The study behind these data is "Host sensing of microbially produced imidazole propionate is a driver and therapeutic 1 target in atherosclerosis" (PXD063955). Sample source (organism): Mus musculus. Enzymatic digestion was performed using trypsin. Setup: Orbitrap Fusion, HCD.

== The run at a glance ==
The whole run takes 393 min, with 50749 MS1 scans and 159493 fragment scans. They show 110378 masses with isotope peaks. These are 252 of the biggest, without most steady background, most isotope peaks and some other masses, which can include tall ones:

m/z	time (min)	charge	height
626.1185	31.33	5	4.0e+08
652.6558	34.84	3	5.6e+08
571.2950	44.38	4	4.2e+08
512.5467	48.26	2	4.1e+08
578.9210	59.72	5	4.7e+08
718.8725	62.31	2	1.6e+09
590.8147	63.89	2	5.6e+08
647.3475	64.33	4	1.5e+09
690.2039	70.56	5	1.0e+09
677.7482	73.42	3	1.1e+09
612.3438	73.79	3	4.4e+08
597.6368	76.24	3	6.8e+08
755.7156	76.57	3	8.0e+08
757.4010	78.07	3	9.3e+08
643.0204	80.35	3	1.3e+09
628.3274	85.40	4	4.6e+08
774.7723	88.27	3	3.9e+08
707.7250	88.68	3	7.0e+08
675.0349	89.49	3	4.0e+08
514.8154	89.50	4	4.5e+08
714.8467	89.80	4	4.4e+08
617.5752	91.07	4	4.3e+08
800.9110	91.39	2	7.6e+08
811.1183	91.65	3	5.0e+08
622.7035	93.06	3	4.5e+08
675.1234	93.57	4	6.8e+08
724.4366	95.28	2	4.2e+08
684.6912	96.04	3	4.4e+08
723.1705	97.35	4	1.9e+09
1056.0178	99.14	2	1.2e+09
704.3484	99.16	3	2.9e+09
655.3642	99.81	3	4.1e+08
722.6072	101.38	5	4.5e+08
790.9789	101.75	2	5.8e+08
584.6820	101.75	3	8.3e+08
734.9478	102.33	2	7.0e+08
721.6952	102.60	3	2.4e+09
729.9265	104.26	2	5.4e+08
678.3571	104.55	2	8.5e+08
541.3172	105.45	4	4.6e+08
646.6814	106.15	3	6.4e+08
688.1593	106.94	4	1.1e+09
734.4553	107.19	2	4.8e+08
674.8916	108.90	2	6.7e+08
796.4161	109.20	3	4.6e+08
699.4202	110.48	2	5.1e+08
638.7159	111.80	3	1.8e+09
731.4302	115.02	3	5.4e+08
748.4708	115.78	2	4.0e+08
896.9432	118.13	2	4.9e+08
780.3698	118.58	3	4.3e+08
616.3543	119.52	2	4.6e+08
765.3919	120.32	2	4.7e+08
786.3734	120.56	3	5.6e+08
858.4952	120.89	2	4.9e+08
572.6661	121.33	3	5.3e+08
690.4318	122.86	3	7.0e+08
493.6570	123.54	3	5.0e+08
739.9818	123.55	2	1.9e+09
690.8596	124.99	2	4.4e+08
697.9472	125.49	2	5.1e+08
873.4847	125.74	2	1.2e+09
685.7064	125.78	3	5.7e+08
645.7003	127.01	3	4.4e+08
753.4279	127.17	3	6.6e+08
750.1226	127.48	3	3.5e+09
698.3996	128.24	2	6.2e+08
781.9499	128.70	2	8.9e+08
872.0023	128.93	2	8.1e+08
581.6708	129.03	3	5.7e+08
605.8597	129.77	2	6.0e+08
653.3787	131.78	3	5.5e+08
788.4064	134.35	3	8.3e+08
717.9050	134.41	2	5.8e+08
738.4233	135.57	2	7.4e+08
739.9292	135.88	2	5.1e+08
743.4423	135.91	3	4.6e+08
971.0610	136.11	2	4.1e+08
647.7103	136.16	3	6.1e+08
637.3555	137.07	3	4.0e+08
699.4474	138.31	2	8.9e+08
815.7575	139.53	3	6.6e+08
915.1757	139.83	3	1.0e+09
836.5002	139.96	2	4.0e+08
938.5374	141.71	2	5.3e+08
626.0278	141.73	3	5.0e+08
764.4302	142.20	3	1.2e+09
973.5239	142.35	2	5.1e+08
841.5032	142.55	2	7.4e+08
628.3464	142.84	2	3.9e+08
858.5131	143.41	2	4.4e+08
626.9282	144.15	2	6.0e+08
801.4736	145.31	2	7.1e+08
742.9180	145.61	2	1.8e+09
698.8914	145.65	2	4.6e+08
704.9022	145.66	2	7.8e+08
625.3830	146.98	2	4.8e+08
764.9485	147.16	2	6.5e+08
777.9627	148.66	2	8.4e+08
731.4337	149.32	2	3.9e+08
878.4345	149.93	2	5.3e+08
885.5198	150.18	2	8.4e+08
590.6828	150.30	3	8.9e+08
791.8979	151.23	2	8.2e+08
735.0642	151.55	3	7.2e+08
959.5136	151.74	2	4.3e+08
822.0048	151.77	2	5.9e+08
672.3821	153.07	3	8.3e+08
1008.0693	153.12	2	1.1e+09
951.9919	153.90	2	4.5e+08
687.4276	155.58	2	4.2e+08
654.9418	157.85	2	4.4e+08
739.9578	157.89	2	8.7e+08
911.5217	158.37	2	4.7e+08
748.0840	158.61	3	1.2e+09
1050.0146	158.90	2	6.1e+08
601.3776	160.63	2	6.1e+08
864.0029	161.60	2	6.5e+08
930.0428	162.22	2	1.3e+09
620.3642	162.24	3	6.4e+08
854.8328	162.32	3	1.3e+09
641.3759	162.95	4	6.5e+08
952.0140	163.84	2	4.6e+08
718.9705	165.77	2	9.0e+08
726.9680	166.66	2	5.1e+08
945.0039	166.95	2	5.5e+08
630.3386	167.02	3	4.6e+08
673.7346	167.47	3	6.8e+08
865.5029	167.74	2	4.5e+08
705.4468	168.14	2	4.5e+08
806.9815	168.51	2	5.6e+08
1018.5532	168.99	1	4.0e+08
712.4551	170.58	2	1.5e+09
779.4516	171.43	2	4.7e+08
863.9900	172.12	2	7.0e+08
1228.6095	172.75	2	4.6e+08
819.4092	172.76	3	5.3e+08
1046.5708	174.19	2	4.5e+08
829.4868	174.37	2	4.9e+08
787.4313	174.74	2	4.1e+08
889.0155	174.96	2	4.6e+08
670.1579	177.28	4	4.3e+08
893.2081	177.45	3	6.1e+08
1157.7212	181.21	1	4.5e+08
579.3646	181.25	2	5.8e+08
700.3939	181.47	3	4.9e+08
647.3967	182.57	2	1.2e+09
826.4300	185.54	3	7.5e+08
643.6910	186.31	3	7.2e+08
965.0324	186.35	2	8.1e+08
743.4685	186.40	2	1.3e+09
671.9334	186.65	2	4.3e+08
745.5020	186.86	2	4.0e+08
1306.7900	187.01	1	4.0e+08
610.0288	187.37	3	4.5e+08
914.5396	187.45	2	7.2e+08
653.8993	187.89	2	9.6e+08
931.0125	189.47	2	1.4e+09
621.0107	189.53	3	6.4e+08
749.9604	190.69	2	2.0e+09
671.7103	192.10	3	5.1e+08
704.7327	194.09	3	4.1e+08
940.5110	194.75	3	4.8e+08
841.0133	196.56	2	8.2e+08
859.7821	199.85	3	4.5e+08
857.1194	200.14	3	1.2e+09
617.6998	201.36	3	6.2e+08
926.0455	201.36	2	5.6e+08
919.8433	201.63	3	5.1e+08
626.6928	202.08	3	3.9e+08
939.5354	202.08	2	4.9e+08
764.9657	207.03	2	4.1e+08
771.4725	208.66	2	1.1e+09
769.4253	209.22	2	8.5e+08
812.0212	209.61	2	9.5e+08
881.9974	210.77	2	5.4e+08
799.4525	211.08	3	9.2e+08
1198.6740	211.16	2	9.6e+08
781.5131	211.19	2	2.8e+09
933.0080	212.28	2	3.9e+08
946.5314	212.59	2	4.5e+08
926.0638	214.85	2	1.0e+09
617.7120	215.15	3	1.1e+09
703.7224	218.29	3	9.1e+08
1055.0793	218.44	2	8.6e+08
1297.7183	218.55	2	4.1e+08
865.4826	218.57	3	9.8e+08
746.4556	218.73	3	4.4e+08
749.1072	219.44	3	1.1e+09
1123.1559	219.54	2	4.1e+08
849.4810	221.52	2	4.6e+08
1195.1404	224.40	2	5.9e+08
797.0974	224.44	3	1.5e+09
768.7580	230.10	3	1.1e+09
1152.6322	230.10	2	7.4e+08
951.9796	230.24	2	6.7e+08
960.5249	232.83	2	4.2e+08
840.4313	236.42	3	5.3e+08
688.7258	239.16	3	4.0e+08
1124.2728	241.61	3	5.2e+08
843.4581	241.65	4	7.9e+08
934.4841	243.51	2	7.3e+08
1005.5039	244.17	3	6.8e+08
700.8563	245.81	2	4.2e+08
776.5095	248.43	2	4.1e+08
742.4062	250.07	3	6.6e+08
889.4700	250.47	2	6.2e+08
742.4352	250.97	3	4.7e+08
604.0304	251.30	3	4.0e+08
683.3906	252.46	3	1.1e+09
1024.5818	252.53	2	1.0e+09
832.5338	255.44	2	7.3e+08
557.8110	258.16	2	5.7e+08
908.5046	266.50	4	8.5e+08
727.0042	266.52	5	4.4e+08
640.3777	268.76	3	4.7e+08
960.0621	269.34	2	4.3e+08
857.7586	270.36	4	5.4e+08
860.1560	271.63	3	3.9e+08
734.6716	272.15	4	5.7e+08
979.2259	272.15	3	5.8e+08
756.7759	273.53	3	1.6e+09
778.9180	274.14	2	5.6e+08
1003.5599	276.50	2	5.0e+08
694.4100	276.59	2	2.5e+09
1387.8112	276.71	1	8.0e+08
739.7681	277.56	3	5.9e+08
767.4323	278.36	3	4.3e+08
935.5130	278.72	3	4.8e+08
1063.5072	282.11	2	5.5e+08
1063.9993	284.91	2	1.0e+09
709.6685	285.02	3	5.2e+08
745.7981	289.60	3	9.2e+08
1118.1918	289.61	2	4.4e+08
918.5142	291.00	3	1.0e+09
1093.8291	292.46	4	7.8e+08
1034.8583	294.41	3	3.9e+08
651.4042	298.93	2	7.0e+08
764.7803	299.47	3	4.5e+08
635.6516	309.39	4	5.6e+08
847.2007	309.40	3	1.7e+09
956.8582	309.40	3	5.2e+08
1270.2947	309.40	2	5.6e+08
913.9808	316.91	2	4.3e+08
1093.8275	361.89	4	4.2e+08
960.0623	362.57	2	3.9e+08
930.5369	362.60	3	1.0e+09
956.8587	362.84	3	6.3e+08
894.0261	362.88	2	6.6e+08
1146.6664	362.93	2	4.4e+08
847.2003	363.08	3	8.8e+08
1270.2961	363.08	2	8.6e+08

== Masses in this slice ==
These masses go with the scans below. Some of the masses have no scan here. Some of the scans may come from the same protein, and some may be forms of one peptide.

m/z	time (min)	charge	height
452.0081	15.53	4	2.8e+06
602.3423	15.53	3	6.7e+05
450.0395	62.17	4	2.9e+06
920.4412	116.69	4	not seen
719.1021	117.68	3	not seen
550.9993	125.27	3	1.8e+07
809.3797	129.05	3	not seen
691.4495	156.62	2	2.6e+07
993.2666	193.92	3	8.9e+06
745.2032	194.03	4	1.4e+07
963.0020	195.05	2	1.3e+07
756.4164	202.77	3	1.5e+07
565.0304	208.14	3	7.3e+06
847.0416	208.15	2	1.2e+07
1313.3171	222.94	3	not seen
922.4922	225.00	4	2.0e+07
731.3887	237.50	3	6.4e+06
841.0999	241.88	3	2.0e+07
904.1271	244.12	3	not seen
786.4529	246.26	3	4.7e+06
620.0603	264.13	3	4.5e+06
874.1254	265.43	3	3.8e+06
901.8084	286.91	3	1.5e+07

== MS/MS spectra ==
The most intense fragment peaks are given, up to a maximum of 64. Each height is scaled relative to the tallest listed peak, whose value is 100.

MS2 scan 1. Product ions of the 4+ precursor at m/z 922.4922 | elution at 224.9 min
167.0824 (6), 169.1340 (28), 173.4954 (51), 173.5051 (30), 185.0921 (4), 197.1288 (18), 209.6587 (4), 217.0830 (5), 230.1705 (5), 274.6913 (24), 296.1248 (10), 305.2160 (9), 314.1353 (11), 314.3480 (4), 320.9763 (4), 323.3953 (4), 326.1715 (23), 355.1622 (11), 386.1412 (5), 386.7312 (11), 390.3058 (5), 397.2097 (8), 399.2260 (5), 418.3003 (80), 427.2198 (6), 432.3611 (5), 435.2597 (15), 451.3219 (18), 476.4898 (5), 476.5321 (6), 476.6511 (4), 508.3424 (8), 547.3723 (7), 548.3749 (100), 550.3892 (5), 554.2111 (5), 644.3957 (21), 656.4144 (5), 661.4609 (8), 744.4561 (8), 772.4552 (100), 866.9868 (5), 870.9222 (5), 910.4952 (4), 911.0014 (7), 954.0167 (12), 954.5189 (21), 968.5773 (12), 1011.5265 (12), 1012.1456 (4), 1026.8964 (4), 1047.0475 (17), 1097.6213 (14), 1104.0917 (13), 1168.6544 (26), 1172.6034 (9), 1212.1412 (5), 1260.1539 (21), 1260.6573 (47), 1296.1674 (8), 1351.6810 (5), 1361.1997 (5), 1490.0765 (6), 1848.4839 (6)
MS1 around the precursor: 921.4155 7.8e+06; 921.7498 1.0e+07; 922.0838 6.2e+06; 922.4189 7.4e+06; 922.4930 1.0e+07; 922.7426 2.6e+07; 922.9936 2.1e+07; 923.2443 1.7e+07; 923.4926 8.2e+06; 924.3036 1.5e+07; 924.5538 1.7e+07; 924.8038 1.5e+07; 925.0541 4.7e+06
Sequences that fit: {"[+304.2071]-LPEQPVEAPSEIADSSMTRPQESLELPK[+304.2071]": "confident"}
From: Protein SON (Son, Q9QX47)
Assigned peaks:
y(1)	451.32
y(2)	548.37
y(2)++	274.69
y(3)	661.46
y(12)++	866.99
y(13)++	910.50
y(14)++	954.02
y(15)++	1011.53
y(16)++	1047.05
y(20)++	1260.15
b(1)	418.30
b(3)	644.40
b(4)	772.46
b(6)	968.58
b(7)	1097.62
b(8)	1168.65
y(22)-NH3++	1351.68
a(1)	390.31
a(4)	744.46
internal PS-H2O	167.08
internal PV-CO	169.13
internal PS	185.09
internal PV	197.13
internal SE	217.08
internal PSE-H2O	296.12
internal PSE	314.14
internal PVE	326.17
internal PEQ	355.16
internal PVEA	397.21
internal PSEI	427.22
whole tag	305.22
y(13)++ 13C	911.00
y(14)++ 13C	954.52
y(20)++ 13C	1260.66

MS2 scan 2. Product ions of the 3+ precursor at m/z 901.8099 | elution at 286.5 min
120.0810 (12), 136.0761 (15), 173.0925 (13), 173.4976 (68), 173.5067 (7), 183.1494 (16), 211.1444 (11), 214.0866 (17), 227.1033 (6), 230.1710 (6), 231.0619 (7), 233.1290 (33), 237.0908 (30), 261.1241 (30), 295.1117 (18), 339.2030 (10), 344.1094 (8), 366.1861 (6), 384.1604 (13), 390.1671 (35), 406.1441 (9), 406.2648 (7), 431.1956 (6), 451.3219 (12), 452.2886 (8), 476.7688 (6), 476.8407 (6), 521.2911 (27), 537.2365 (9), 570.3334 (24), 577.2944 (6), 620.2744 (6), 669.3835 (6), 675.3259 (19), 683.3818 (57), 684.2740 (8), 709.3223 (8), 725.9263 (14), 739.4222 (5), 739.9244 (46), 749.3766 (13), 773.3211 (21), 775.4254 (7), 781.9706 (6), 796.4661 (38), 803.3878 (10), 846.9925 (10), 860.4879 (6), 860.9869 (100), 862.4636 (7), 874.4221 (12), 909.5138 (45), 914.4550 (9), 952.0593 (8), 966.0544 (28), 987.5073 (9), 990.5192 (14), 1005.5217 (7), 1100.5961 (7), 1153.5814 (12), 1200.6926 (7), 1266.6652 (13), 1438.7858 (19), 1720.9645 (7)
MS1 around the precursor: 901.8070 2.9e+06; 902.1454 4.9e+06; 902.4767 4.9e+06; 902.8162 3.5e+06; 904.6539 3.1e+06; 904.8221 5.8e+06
Sequences that fit: not identified
A peptide near this m/z would explain some peaks: [+304.2071]-NADGSIQYLPIQLLAQPTAAC[+57.0215]R/3 at m/z 902.15, with y(6) 675.33, b(5) 749.38, y(7) 803.39, b(6) 862.46, y(8) 874.42, y(9) 987.51, b(7) 990.52, b(8) 1153.58, b(9) 1266.67, y(13) 1438.79

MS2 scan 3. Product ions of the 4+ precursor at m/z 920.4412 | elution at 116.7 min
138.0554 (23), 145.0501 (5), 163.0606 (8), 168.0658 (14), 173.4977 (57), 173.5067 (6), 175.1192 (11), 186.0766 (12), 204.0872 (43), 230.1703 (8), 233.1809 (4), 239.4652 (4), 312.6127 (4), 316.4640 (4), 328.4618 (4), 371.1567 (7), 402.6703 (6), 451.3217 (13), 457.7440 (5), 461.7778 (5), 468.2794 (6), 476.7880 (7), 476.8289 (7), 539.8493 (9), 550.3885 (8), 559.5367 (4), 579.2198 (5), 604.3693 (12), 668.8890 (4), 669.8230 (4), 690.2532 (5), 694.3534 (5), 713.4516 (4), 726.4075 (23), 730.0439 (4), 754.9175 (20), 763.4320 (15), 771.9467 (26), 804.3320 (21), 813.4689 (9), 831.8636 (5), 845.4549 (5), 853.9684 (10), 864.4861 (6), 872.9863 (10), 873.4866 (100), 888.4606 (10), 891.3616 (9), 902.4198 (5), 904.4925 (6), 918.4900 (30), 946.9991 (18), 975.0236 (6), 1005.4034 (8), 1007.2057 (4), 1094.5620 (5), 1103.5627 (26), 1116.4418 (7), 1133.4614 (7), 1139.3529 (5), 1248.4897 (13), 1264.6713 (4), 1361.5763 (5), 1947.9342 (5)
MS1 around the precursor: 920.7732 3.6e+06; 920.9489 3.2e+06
Sequences that fit: unknown
A peptide near this m/z would explain some peaks: [+304.2071]-QNK[+304.2071]VEEDGPTEGPTDILDQNSPQC[+57.0215]EDR/4 at m/z 920.70, with y(1) 175.12, y(4) 579.22, y(6) 804.33, y(7) 891.36, y(8) 1005.40, y(9) 1133.46, y(10) 1248.49, y(11) 1361.58

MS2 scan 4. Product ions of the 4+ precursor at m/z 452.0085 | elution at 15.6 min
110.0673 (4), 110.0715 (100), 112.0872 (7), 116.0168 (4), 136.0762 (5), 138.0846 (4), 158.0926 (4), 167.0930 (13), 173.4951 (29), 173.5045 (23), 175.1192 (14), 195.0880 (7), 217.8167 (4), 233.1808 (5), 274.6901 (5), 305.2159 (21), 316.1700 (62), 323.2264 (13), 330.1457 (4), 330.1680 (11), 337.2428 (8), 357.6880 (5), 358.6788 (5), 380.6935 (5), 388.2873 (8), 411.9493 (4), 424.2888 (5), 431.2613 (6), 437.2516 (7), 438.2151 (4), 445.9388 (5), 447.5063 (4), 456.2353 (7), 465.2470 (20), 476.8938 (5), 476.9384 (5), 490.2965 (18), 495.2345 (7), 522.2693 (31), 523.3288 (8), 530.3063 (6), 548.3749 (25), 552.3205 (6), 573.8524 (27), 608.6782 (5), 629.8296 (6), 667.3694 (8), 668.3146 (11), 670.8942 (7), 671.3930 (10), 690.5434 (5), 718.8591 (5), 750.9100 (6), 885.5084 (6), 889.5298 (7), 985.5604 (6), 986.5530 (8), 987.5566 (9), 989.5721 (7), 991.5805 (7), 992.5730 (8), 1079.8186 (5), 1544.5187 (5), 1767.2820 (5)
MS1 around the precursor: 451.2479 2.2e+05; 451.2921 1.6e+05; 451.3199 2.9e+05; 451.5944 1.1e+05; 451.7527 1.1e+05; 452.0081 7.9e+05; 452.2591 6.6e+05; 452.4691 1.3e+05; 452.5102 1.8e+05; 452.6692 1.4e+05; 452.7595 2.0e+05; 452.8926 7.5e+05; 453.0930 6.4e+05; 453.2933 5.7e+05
Sequences that fit: {"[+304.2071]-C[+57.0215]GHTNNLRPK[+304.2071]": "confident"}
From: Ubiquitin-ribosomal protein eL40 fusion protein (Uba52, P62984)
Assigned peaks:
y(2)	548.37
y(2)++	274.69
y(6)++	523.33
y(7)++	573.85
y(9)++	670.89
b(1)	465.25
b(2)	522.27
b(3)++	330.17
b(4)++	380.69
a(1)	437.25
prec-H2O++++	447.51
imm. H	110.07
imm. R-NH3	112.09
whole tag	305.22
y(9)++ 13C	671.39

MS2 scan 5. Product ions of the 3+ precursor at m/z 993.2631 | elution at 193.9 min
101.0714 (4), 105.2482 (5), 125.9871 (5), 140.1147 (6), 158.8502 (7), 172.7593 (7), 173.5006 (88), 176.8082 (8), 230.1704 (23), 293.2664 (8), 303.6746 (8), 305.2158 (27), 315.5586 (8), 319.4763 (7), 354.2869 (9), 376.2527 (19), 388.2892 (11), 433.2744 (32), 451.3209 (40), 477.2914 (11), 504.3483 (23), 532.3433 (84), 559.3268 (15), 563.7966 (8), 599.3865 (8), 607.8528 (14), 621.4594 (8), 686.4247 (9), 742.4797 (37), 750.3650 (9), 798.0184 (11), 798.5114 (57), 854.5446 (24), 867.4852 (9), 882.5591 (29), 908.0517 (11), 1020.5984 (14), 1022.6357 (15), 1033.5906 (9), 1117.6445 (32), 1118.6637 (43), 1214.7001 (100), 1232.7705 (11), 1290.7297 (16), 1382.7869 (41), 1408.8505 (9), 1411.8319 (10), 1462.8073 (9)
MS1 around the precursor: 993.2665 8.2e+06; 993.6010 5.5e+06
Sequences that fit: {"[+304.2071]-AGVPLPPNLK[+304.2071]PAPPPTIEEK[+304.2071]": "probable"}
From: Protein SON (Son, Q9QX47)
Assigned peaks:
y(1)	451.32
y(6)	1020.60
y(7)	1117.64
y(7)++	559.33
y(8)	1214.70
y(8)++	607.85
y(10)	1382.79
y(11)++	908.05
y(15)++	1118.66
b(1)	376.25
b(2)	433.27
b(3)	532.34
b(5)	742.48
b(10)++	798.51
b(12)++	882.56
a(3)	504.35
internal PPNLK[+304.2071]	854.54
whole tag	305.22

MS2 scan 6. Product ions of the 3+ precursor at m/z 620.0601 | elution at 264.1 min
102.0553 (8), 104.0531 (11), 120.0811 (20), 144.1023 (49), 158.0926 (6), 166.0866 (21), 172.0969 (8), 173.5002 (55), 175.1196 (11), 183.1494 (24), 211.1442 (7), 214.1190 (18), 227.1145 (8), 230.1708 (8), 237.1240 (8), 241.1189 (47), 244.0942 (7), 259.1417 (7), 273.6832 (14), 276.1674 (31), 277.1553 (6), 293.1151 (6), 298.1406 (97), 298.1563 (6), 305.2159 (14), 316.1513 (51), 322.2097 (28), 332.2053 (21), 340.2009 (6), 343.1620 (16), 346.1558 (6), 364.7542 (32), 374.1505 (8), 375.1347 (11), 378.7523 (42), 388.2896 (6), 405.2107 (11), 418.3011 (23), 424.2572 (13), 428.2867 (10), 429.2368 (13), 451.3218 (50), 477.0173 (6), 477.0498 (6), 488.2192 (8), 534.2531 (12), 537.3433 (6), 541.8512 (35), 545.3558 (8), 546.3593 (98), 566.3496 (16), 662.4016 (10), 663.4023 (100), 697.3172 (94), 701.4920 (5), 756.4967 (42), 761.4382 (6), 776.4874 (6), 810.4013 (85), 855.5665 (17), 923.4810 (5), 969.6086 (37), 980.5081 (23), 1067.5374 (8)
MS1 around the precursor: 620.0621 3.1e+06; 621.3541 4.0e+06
Sequences that fit: {"[+304.2071]-LQPIVNLLPDK[+304.2071]": "confident"}
From: Regulator of MON1-CCZ1 complex (Rmc1, Q8VC42)
Assigned peaks:
y(1)	451.32
y(2)	566.35
y(3)	663.40
y(3)++	332.21
y(4)	776.49
b(1)	418.30
b(2)	546.36
b(4)	756.50
b(5)	855.57
b(6)	969.61
internal PIVN	424.26
internal PIVNL	537.34
whole tag	305.22

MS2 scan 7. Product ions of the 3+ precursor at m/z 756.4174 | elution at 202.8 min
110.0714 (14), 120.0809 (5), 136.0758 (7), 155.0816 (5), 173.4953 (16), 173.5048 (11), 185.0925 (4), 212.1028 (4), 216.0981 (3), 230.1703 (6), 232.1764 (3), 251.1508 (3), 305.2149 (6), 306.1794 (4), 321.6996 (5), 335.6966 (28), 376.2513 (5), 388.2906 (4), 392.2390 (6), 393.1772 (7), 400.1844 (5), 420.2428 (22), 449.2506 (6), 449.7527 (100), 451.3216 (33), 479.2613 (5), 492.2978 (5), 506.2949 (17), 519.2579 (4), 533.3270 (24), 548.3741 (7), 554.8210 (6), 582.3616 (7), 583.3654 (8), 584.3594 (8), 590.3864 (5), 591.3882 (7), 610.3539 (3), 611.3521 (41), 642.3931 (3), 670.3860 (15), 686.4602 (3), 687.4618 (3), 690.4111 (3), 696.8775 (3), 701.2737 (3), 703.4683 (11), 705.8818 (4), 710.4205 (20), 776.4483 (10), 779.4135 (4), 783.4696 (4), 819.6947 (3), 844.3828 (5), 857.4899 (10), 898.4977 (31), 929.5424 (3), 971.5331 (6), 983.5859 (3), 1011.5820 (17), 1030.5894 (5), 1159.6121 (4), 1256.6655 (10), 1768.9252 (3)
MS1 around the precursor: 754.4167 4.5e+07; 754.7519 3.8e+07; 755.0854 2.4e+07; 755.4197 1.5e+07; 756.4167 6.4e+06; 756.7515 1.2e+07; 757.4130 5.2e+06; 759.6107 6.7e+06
Sequences that fit: {"[+304.2071]-DIHLDLPSTNFVC[+57.0215]K[+304.2071]": "confident"}
From: Protein SON (Son, Q9QX47)
Assigned peaks:
y(1)	451.32
y(2)	611.35
y(2)++	306.18
y(3)	710.42
y(4)	857.49
y(5)	971.53
y(7)	1159.61
y(8)	1256.67
b(1)	420.24
b(2)	533.33
b(3)	670.39
b(3)++	335.70
b(4)	783.47
b(4)++	392.24
b(5)	898.50
b(5)++	449.75
b(6)	1011.58
b(6)++	506.29
b(7)++	554.82
b(10)++	705.88
b(11)++	779.41
b(10)-H2O++	696.88
a(3)	642.39
a(6)	983.59
internal PS	185.09
internal TN	216.10
internal IH	251.15
internal PSTN	400.18
internal IHLD	479.26
imm. H	110.07
imm. F	120.08
whole tag	305.21

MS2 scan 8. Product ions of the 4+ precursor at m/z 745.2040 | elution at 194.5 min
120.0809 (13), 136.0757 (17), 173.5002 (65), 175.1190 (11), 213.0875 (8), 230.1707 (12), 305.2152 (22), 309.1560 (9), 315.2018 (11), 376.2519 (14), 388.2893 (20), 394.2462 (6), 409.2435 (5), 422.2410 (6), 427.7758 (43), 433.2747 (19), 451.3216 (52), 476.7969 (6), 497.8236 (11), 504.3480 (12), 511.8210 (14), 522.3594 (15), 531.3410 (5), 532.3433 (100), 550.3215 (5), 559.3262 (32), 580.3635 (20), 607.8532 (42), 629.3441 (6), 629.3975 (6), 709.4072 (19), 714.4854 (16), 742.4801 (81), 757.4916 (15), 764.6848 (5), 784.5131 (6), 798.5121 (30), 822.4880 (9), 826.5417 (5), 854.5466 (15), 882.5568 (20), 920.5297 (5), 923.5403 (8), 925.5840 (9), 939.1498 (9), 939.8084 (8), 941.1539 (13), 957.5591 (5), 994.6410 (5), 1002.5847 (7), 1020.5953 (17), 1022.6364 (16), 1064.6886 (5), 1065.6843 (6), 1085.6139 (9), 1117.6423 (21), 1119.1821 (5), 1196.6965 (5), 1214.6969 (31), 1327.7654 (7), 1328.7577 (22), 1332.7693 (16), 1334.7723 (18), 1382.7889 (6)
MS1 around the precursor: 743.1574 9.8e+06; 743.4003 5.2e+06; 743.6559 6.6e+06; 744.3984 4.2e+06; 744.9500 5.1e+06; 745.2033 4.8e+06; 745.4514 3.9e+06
The same neutral mass as scan 5, at another charge. Recurring here: that scan's b(12)++, y(1), y(6), y(7), y(7)++, y(8), y(8)++ and y(10).
Sequences that fit: {"[+304.2071]-AGVPLPPNLK[+304.2071]PAPPPTIEEK[+304.2071]": "confident"}
From: Protein SON (Son, Q9QX47)
Assigned peaks:
y(1)	451.32
y(2)	580.36
y(3)	709.41
y(4)	822.49
y(5)	923.54
y(6)	1020.60
y(7)	1117.64
y(7)++	559.33
y(8)	1214.70
y(8)++	607.85
y(10)	1382.79
b(1)	376.25
b(2)	433.27
b(3)	532.34
b(4)	629.40
b(5)	742.48
b(10)++	798.51
b(12)++	882.56
y(6)-H2O	1002.58
y(7)-H2O++	550.32
y(8)-H2O	1196.70
a(3)	504.35
a(5)	714.49
internal PPN	309.16
internal PPTI	409.24
internal LPPN	422.24
internal PNLK[+304.2071]	757.49
internal PPNLK[+304.2071]	854.55
internal PNLK[+304.2071]PA	925.58
whole tag	305.22

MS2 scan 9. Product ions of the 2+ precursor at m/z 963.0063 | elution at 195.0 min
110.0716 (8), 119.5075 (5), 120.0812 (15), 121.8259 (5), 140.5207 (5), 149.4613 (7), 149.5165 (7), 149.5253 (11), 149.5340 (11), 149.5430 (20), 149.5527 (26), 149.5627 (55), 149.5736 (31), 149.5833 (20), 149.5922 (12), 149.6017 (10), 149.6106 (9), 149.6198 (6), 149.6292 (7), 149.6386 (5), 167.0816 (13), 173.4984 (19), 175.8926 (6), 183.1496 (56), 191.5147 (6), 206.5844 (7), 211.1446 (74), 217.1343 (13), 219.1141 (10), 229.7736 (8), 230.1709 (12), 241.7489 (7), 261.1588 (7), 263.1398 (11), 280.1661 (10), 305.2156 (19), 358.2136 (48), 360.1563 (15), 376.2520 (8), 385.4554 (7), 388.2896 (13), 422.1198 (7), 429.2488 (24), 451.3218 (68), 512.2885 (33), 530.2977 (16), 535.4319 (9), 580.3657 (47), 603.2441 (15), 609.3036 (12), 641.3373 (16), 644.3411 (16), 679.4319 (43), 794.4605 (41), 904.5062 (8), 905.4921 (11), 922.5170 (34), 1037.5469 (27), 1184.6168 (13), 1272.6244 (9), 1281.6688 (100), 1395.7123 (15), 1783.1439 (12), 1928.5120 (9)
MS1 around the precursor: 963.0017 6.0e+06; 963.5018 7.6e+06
Sequences that fit: {"PLFATNPFDQDVEK[+304.2071]": "confident"}
From: Signal transducing adapter molecule 1 (Stam, P70297)
Assigned peaks:
y(1)	451.32
y(2)	580.37
y(3)	679.43
y(4)	794.46
y(5)	922.52
y(6)	1037.55
y(7)	1184.62
y(8)	1281.67
y(8)++	641.34
y(9)	1395.71
b(2)	211.14
b(3)	358.21
b(4)	429.25
b(5)	530.30
b(6)	644.34
y(5)-H2O	904.51
y(5)-NH3	905.49
b(5)-H2O	512.29
a(2)	183.15
internal FA	219.11
internal LF	261.16
internal PFD	360.16
internal PFDQD	603.24
imm. F	120.08
whole tag	305.22

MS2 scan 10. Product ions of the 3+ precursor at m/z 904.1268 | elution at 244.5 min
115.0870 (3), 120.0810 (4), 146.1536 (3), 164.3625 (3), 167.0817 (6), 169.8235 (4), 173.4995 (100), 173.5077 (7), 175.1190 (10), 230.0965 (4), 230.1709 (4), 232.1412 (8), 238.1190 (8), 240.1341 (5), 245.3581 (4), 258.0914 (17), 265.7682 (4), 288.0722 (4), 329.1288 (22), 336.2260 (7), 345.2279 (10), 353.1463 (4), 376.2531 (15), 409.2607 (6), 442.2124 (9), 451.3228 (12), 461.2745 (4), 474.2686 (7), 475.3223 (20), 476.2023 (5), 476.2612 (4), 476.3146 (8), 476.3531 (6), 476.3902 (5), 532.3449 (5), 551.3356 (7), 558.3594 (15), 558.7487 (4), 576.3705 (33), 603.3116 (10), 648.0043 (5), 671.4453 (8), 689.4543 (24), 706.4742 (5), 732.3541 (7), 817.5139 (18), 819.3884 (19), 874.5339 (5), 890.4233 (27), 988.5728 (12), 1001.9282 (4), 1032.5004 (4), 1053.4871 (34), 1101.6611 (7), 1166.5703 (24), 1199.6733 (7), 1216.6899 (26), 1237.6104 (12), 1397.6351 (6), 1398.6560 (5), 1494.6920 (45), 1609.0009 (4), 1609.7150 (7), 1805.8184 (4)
Sequences that fit: {"[+304.2071]-AVTLQGNLDPC[+57.0215]ALYASEEEIGR": "confident"}
From: Uroporphyrinogen decarboxylase (Urod, P70697)
Assigned peaks:
y(1)	175.12
y(2)	232.14
y(3)	345.23
y(4)	474.27
y(5)	603.31
y(6)	732.35
y(7)	819.39
y(8)	890.42
y(9)	1053.49
y(10)	1166.57
y(11)	1237.61
y(12)	1397.64
y(13)	1494.69
y(14)	1609.72
b(1)	376.25
b(2)	475.32
b(3)	576.37
b(4)	689.45
b(5)	817.51
b(6)	874.53
b(7)	988.57
b(8)	1101.66
b(9)	1216.69
b(3)-H2O	558.36
b(4)-H2O	671.45
b(9)-NH3	1199.67
internal PC[+57.0215]-CO	230.10
internal PC[+57.0215]	258.09
internal PC[+57.0215]A	329.13
internal PC[+57.0215]AL	442.21

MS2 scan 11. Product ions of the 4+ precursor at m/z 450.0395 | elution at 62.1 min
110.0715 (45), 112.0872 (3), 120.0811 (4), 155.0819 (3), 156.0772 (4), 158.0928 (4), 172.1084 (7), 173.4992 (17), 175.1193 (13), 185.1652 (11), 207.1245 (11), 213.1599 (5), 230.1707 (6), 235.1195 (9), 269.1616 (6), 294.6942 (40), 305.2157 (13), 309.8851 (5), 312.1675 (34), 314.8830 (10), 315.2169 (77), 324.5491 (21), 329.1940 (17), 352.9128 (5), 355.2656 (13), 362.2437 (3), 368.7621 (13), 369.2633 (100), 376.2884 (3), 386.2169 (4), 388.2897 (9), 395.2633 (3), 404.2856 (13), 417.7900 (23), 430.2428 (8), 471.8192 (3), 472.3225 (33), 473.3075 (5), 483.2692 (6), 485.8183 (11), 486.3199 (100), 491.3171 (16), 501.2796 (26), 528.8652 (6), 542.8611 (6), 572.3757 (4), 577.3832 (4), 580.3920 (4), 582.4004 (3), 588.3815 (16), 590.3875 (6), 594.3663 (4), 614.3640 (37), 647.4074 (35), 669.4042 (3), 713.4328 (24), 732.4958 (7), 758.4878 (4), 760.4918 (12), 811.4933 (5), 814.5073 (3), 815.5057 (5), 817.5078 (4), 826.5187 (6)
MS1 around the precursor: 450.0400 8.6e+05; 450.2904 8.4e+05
Sequences that fit: {"[+304.2071]-K[+304.2071]PHIVIATPGR": "confident"}
From: Probable ATP-dependent RNA helicase DDX47 (Ddx47, Q9CWX9)
Assigned peaks:
y(1)	175.12
y(3)	329.19
y(4)	430.24
y(5)	501.28
y(6)	614.36
y(7)	713.43
y(8)	826.52
b(1)++	369.26
b(2)++	417.79
b(3)++	486.32
b(3)+++	324.55
b(4)++	542.86
b(4)+++	362.24
b(5)+++	395.26
y(1)-NH3	158.09
y(3)-NH3	312.17
y(5)-H2O	483.27
internal PG	155.08
internal IV-CO	185.17
internal PH-CO	207.12
internal IV	213.16
internal PH	235.12
imm. H	110.07
imm. R-NH3	112.09
whole tag	305.22

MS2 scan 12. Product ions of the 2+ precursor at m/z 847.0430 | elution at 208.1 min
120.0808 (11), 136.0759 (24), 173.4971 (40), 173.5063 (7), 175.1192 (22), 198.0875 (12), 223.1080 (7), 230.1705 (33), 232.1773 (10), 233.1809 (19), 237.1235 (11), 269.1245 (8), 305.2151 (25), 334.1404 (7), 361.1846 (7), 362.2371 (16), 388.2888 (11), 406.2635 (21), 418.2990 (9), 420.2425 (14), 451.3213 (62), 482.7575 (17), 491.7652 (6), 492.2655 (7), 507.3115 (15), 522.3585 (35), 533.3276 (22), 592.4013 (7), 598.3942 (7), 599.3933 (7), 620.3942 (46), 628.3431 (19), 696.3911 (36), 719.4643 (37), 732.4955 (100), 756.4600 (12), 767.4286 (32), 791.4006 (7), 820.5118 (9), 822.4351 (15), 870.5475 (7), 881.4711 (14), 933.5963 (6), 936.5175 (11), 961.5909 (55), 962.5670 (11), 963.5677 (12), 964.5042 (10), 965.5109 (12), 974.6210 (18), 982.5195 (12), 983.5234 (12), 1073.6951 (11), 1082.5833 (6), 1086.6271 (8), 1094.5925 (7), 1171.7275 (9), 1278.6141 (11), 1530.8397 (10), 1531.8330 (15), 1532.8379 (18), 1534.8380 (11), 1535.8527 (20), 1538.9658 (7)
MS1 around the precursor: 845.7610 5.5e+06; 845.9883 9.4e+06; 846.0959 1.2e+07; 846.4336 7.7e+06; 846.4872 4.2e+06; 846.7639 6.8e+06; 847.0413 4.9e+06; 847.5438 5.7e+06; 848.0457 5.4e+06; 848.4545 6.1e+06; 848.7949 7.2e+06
Sequences that fit: {"[+304.2071]-TTLVELPIAK[+304.2071]": "confident"}
From: Protein SON (Son, Q9QX47)
Assigned peaks:
y(1)	451.32
y(2)	522.36
y(4)	732.50
y(6)	974.62
y(7)	1073.70
b(1)	406.26
b(2)	507.31
b(3)	620.39
b(4)	719.46
b(6)	961.59
b(8)	1171.73
a(3)	592.40
a(6)	933.60
whole tag	305.22
Probable co-eluting peptide: [+304.2071]-DLYANTVLSGGTTM[+15.9949]YPGIADR/3 at m/z 845.76, with y(1) 175.12, y(3) 361.18, b(2) 533.33, y(6) 628.34, b(3) 696.39, b(4) 767.43, b(5) 881.47, b(6) 982.52

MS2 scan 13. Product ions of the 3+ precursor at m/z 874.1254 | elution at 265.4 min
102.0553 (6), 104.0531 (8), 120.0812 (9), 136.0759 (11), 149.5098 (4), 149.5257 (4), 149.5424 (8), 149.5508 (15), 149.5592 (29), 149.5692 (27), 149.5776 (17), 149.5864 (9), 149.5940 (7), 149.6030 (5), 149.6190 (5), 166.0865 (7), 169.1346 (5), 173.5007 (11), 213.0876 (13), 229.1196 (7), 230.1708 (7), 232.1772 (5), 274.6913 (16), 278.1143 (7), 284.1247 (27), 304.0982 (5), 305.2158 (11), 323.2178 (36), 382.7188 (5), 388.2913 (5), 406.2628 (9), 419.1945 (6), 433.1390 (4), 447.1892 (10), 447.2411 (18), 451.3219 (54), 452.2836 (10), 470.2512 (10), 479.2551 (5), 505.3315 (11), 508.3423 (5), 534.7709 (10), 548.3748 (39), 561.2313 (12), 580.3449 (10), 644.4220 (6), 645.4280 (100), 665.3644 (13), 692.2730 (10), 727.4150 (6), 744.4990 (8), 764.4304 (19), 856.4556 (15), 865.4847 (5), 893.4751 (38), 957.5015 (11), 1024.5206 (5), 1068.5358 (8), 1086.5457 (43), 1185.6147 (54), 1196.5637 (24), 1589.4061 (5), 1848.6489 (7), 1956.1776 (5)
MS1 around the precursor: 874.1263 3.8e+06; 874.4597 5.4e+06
Sequences that fit: {"[+304.2071]-FQFETEVPDAYNMVPPK[+304.2071]": "confident"}
From: NEDD8-conjugating enzyme UBE2F (Ube2f, Q9CY34)
Assigned peaks:
y(1)	451.32
y(2)	548.37
y(2)++	274.69
y(3)	645.43
y(3)++	323.22
y(4)	744.50
b(1)	452.28
b(2)	580.34
b(3)	727.42
b(4)	856.46
b(5)	957.50
b(6)	1086.55
b(7)	1185.61
b(6)-H2O	1068.54
internal PD	213.09
internal EV	229.12
internal YN	278.11
internal PDA	284.12
internal PDAY	447.19
internal PDAYN	561.23
internal PDAYNM	692.27
imm. E	102.06
imm. M	104.05
imm. F	120.08
imm. Y	136.08
whole tag	305.22

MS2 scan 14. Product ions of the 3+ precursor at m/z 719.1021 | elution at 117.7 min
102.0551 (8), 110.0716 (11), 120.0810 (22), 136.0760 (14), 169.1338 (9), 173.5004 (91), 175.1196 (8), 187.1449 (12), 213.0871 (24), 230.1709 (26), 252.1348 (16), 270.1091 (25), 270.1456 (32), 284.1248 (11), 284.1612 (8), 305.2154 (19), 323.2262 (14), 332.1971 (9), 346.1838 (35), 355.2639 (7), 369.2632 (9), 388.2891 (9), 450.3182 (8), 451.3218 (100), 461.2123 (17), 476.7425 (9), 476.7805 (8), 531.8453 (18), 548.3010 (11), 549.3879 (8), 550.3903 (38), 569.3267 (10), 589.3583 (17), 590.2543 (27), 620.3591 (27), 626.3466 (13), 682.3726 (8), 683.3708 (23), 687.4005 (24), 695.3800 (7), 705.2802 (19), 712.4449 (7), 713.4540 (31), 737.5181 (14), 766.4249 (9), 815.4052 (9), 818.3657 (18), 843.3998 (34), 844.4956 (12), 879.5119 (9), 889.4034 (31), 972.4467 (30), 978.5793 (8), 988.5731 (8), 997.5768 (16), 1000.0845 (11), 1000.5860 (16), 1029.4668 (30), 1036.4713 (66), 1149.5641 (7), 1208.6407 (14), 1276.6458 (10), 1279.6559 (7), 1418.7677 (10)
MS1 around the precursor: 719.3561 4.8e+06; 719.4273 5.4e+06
Sequences that fit: {"[+304.2071]-K[+304.2071]PIN[+0.9840]DVLAEDK[+304.2071]": "confident"}
From: Small ribosomal subunit protein mS22 (Mrps22, Q9CXW2)
Assigned peaks:
y(1)	451.32
y(4)	766.42
y(5)	879.51
y(6)	978.58
y(8)	1208.64
y(10)	1418.77
b(1)	737.52
b(1)++	369.26
b(4)++	531.85
b(5)++	589.36
imm. E	102.06
whole tag	305.22

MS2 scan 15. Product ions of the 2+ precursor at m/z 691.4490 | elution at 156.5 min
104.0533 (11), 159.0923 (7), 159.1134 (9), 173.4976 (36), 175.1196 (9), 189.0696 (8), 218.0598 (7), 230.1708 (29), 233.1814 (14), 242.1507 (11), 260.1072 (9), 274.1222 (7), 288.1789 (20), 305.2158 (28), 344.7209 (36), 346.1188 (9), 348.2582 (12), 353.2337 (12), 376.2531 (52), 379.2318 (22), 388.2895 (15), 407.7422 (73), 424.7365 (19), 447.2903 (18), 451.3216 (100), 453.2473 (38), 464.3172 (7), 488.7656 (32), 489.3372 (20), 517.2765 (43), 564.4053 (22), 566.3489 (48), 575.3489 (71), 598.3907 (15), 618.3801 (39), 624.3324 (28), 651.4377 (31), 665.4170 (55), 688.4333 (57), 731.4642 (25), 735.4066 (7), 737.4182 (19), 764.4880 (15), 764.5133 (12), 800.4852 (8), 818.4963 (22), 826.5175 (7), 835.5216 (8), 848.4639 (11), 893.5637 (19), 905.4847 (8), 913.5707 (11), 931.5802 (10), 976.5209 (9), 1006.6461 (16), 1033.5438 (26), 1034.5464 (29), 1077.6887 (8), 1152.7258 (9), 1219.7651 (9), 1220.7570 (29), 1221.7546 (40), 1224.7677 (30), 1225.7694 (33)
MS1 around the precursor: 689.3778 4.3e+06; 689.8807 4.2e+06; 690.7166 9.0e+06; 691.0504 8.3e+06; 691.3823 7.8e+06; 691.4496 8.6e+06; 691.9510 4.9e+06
Sequences that fit: {"[+304.2071]-AIELSLK[+304.2071]": "confident"}
From: Signal transducing adapter molecule 1 (Stam, P70297)
Assigned peaks:
y(1)	451.32
y(2)	564.41
y(3)	651.44
y(5)	893.56
y(5)++	447.29
y(6)	1006.65
b(1)	376.25
b(2)	489.34
b(3)	618.38
b(4)	731.46
b(5)	818.50
b(6)	931.58
b(5)-H2O	800.49
b(6)-H2O	913.57
a(1)	348.26
whole tag	305.22
Probable co-eluting peptide: [+304.2071]-AAQLC[+57.0215]GAGMAAVVDK[+304.2071]/3 at m/z 690.71, with y(2) 566.35, b(3) 575.35, y(3) 665.42, b(4) 688.43, y(4) 764.49, y(5) 835.52, b(5) 848.46, b(6) 905.48, b(7) 976.52, b(8) 1033.54

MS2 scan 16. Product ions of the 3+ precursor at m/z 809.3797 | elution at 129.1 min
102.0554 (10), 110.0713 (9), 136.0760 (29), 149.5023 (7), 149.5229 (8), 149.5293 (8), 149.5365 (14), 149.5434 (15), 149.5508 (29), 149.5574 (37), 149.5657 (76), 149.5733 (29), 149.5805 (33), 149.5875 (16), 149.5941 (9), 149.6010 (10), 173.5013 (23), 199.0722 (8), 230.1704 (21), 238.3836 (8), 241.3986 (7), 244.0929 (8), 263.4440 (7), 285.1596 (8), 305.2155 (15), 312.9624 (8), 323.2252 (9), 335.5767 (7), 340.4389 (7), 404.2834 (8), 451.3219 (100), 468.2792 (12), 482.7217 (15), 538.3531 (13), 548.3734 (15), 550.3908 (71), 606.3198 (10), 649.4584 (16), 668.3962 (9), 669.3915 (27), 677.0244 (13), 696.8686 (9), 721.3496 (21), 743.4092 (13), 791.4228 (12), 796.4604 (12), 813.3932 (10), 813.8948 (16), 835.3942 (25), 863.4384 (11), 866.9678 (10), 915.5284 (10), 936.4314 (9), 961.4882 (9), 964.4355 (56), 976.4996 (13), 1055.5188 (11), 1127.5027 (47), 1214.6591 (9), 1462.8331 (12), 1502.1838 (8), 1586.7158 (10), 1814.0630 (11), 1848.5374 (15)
Sequences that fit: {"[+304.2071]-DWDNEYC[+57.0215]SNEC[+57.0215]VVK[+304.2071]": "confident"}
From: TOX high mobility group box family member 4 (Tox4, Q8BU11)
Assigned peaks:
y(1)	451.32
y(2)	550.39
y(3)	649.46
b(2)	606.32
b(3)	721.35
b(4)	835.39
b(5)	964.44
b(6)	1127.50
imm. E	102.06
imm. Y	136.08
whole tag	305.22

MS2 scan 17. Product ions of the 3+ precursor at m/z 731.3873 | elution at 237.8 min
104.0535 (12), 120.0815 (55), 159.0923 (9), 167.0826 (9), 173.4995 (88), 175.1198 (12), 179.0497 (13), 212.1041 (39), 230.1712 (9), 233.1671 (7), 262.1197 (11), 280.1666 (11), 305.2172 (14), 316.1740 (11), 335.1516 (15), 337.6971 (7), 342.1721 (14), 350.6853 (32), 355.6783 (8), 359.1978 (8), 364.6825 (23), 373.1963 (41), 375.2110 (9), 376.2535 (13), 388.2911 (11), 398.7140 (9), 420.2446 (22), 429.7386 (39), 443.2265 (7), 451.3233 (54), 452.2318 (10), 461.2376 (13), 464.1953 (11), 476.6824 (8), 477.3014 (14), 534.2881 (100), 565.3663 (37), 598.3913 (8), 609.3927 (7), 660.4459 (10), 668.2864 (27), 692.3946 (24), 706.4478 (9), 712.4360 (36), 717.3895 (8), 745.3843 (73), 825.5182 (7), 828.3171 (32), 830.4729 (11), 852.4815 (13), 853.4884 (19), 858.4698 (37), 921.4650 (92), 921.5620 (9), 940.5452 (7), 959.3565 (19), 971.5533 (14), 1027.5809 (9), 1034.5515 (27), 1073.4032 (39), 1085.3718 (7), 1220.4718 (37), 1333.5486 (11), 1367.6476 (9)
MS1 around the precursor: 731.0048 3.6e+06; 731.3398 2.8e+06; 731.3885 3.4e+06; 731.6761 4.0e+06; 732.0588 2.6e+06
Sequences that fit: {"[+304.2071]-ATSQGGDLMSDLFNK[+304.2071]": "confident"}
From: WASH complex subunit 1 (Washc1, Q8VDD8)
Assigned peaks:
y(1)	451.32
y(2)	565.37
y(3)	712.44
y(4)	825.52
y(5)	940.55
y(6)	1027.58
b(1)	376.25
b(2)	477.30
b(4)	692.39
b(7)	921.47
b(8)	1034.55
b(11)	1367.65
imm. M	104.05
imm. F	120.08
whole tag	305.22

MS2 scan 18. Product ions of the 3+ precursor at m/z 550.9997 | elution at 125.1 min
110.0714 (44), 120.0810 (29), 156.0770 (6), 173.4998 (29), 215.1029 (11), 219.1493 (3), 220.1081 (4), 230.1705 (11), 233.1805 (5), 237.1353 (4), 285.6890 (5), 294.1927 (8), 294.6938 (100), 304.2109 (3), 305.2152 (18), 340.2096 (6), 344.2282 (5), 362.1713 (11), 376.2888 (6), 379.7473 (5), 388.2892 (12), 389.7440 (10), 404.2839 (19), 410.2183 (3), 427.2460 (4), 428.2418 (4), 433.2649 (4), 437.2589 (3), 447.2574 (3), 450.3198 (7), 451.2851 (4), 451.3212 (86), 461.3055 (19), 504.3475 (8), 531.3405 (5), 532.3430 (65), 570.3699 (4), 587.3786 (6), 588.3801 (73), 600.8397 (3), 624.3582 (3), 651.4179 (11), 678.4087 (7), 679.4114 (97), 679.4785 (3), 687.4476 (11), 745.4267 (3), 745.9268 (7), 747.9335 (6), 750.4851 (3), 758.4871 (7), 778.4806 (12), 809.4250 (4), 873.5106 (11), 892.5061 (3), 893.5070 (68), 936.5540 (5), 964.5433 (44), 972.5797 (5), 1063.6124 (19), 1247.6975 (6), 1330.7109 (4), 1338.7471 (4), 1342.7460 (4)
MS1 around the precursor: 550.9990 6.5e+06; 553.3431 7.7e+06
Sequences that fit: {"[+304.2071]-VGAFVDAVHK[+304.2071]": "confident"}
From: Uroporphyrinogen decarboxylase (Urod, P70697)
Assigned peaks:
y(1)	451.32
y(2)	588.38
y(2)++	294.69
y(3)	687.45
y(3)++	344.23
y(4)	758.49
y(4)++	379.75
y(5)	873.51
y(5)++	437.26
y(6)	972.58
y(9)++	624.36
b(1)	404.28
b(2)	461.31
b(3)	532.34
b(4)	679.41
b(5)	778.48
b(6)	893.51
b(7)	964.54
b(8)	1063.61
b(9)++	600.84
y(2)-H2O	570.37
a(1)	376.29
a(3)	504.35
a(4)	651.42
a(5)	750.49
a(7)	936.55
internal VD	215.10
internal VH	237.14
internal FVD	362.17
imm. H	110.07
imm. F	120.08
whole tag	305.22

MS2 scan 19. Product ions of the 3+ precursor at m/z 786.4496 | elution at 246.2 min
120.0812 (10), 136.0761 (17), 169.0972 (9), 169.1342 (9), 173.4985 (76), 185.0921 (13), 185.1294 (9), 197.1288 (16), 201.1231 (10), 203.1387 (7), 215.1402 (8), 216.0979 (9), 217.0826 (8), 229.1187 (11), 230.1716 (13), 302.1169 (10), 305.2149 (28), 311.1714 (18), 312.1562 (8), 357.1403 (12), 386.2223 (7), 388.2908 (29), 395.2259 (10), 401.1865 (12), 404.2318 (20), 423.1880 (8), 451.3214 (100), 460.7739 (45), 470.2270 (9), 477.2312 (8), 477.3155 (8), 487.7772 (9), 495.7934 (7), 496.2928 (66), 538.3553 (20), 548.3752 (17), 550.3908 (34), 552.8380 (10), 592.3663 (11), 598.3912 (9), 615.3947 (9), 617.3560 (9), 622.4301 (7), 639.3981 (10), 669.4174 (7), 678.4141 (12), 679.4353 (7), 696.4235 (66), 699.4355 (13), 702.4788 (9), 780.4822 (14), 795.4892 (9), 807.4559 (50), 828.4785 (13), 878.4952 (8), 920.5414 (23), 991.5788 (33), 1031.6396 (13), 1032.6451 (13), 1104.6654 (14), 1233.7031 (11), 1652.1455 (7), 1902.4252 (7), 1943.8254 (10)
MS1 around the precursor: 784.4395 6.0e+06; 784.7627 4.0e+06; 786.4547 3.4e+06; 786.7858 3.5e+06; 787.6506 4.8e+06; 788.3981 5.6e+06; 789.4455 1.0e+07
Sequences that fit: {"[+304.2071]-SLSSQLALELDTVGTSK[+304.2071]": "confident"}
From: Protein SON (Son, Q9QX47)
Assigned peaks:
y(1)	451.32
y(2)	538.36
y(3)	639.40
y(4)	696.42
y(5)	795.49
b(3)	592.37
b(5)	807.46
b(6)	920.54
b(7)	991.58
b(8)	1104.67
b(9)	1233.70
y(4)-H2O	678.41
whole tag	305.21

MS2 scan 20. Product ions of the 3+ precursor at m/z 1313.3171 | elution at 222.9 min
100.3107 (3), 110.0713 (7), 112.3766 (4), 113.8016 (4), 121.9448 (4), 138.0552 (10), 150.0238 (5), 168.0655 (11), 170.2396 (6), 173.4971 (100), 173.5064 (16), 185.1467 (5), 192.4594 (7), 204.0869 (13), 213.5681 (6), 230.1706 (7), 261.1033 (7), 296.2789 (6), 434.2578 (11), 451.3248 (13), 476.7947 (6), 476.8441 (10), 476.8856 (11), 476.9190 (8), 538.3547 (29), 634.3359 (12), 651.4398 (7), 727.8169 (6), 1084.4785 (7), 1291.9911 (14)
Sequences that fit: unassigned

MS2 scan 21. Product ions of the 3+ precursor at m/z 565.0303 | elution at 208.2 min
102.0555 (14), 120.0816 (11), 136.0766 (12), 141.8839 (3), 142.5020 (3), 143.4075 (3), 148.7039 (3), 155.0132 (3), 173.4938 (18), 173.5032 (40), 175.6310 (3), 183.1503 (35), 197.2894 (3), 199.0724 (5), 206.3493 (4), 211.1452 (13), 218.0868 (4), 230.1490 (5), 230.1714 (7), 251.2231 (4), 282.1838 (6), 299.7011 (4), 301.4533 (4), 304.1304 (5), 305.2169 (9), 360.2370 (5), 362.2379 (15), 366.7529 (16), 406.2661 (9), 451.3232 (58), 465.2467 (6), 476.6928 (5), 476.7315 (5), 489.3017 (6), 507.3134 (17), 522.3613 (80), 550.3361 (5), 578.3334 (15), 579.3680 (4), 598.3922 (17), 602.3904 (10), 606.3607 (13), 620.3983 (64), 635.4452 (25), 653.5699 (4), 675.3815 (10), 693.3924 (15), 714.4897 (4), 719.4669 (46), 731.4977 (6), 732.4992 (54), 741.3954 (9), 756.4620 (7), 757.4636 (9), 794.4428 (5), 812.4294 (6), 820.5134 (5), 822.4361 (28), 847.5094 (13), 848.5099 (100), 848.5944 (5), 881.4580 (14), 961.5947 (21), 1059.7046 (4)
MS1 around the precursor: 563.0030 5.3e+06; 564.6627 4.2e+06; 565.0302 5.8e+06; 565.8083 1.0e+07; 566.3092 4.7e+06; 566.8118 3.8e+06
The same neutral mass as scan 12, at another charge and at about the same time. Shared peaks include that scan's b(1), b(2), b(3), b(4), b(6), y(1), y(2) and y(4).
Sequences that fit: {"[+304.2071]-TTLVELPIAK[+304.2071]": "confident"}
From: Protein SON (Son, Q9QX47)
Assigned peaks:
y(1)	451.32
y(2)	522.36
y(3)	635.45
y(4)	732.50
y(4)++	366.75
b(1)	406.27
b(2)	507.31
b(3)	620.40
b(4)	719.47
b(5)	848.51
b(6)	961.59
y(4)-H2O	714.49
b(2)-H2O	489.30
b(3)-H2O	602.39
a(5)	820.51
internal LP-CO	183.15
internal LP	211.15
internal PIA	282.18
imm. E	102.06
whole tag	305.22
Probable co-eluting peptide: [+304.2071]-GPFSEISAFK[+304.2071]/3 at m/z 564.33, with y(2) 598.39, b(3) 606.36, b(4) 693.39, y(4) 756.46, b(5) 822.44

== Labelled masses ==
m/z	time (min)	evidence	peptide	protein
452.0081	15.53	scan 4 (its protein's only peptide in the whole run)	[+304.2071]-C[+57.0215]GHTNNLRPK[+304.2071]	Uba52 (rests on one peptide)
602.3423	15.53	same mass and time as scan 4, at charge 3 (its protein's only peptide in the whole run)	[+304.2071]-C[+57.0215]GHTNNLRPK[+304.2071]	Uba52 (rests on one peptide)
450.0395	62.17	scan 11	[+304.2071]-K[+304.2071]PHIVIATPGR	Ddx47
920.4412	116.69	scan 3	unlabelled	-
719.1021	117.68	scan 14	[+304.2071]-K[+304.2071]PIN[+0.9840]DVLAEDK[+304.2071]	Mrps22
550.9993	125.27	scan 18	[+304.2071]-VGAFVDAVHK[+304.2071]	Urod
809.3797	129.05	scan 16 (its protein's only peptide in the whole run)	[+304.2071]-DWDNEYC[+57.0215]SNEC[+57.0215]VVK[+304.2071]	Tox4 (rests on one peptide)
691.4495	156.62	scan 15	[+304.2071]-AIELSLK[+304.2071]	Stam
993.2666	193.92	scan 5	[+304.2071]-AGVPLPPNLK[+304.2071]PAPPPTIEEK[+304.2071]	Son
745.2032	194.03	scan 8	[+304.2071]-AGVPLPPNLK[+304.2071]PAPPPTIEEK[+304.2071]	Son
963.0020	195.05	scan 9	PLFATNPFDQDVEK[+304.2071]	Stam
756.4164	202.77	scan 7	[+304.2071]-DIHLDLPSTNFVC[+57.0215]K[+304.2071]	Son
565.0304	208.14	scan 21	[+304.2071]-TTLVELPIAK[+304.2071]	Son
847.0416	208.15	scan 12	[+304.2071]-TTLVELPIAK[+304.2071]	Son
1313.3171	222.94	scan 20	unlabelled	-
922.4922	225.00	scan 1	[+304.2071]-LPEQPVEAPSEIADSSMTRPQESLELPK[+304.2071]	Son
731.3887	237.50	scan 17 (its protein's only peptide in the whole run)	[+304.2071]-ATSQGGDLMSDLFNK[+304.2071]	Washc1 (rests on one peptide)
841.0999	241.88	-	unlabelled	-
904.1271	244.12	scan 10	[+304.2071]-AVTLQGNLDPC[+57.0215]ALYASEEEIGR	Urod
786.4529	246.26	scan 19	[+304.2071]-SLSSQLALELDTVGTSK[+304.2071]	Son
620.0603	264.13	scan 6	[+304.2071]-LQPIVNLLPDK[+304.2071]	Rmc1
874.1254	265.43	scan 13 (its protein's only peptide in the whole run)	[+304.2071]-FQFETEVPDAYNMVPPK[+304.2071]	Ube2f (rests on one peptide)
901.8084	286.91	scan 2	unlabelled	-

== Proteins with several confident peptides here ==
- Scans 1, 5, 7, 8, 12, 19 and 21: 5 peptides of Protein SON (Son, Q9QX47). These scans cover residues 285-294, 334-361, 1621-1637, 1690-1703 and 2091-2110 of its 2444 residues.
- Scans 9 and 15: 2 peptides of Signal transducing adapter molecule 1 (Stam, P70297). These scans cover residues 2-15 and 179-185 of its 548 residues.
- Scans 10 and 18: 2 peptides of Uroporphyrinogen decarboxylase (Urod, P70697). These scans cover residues 298-319 and 350-359 of its 367 residues.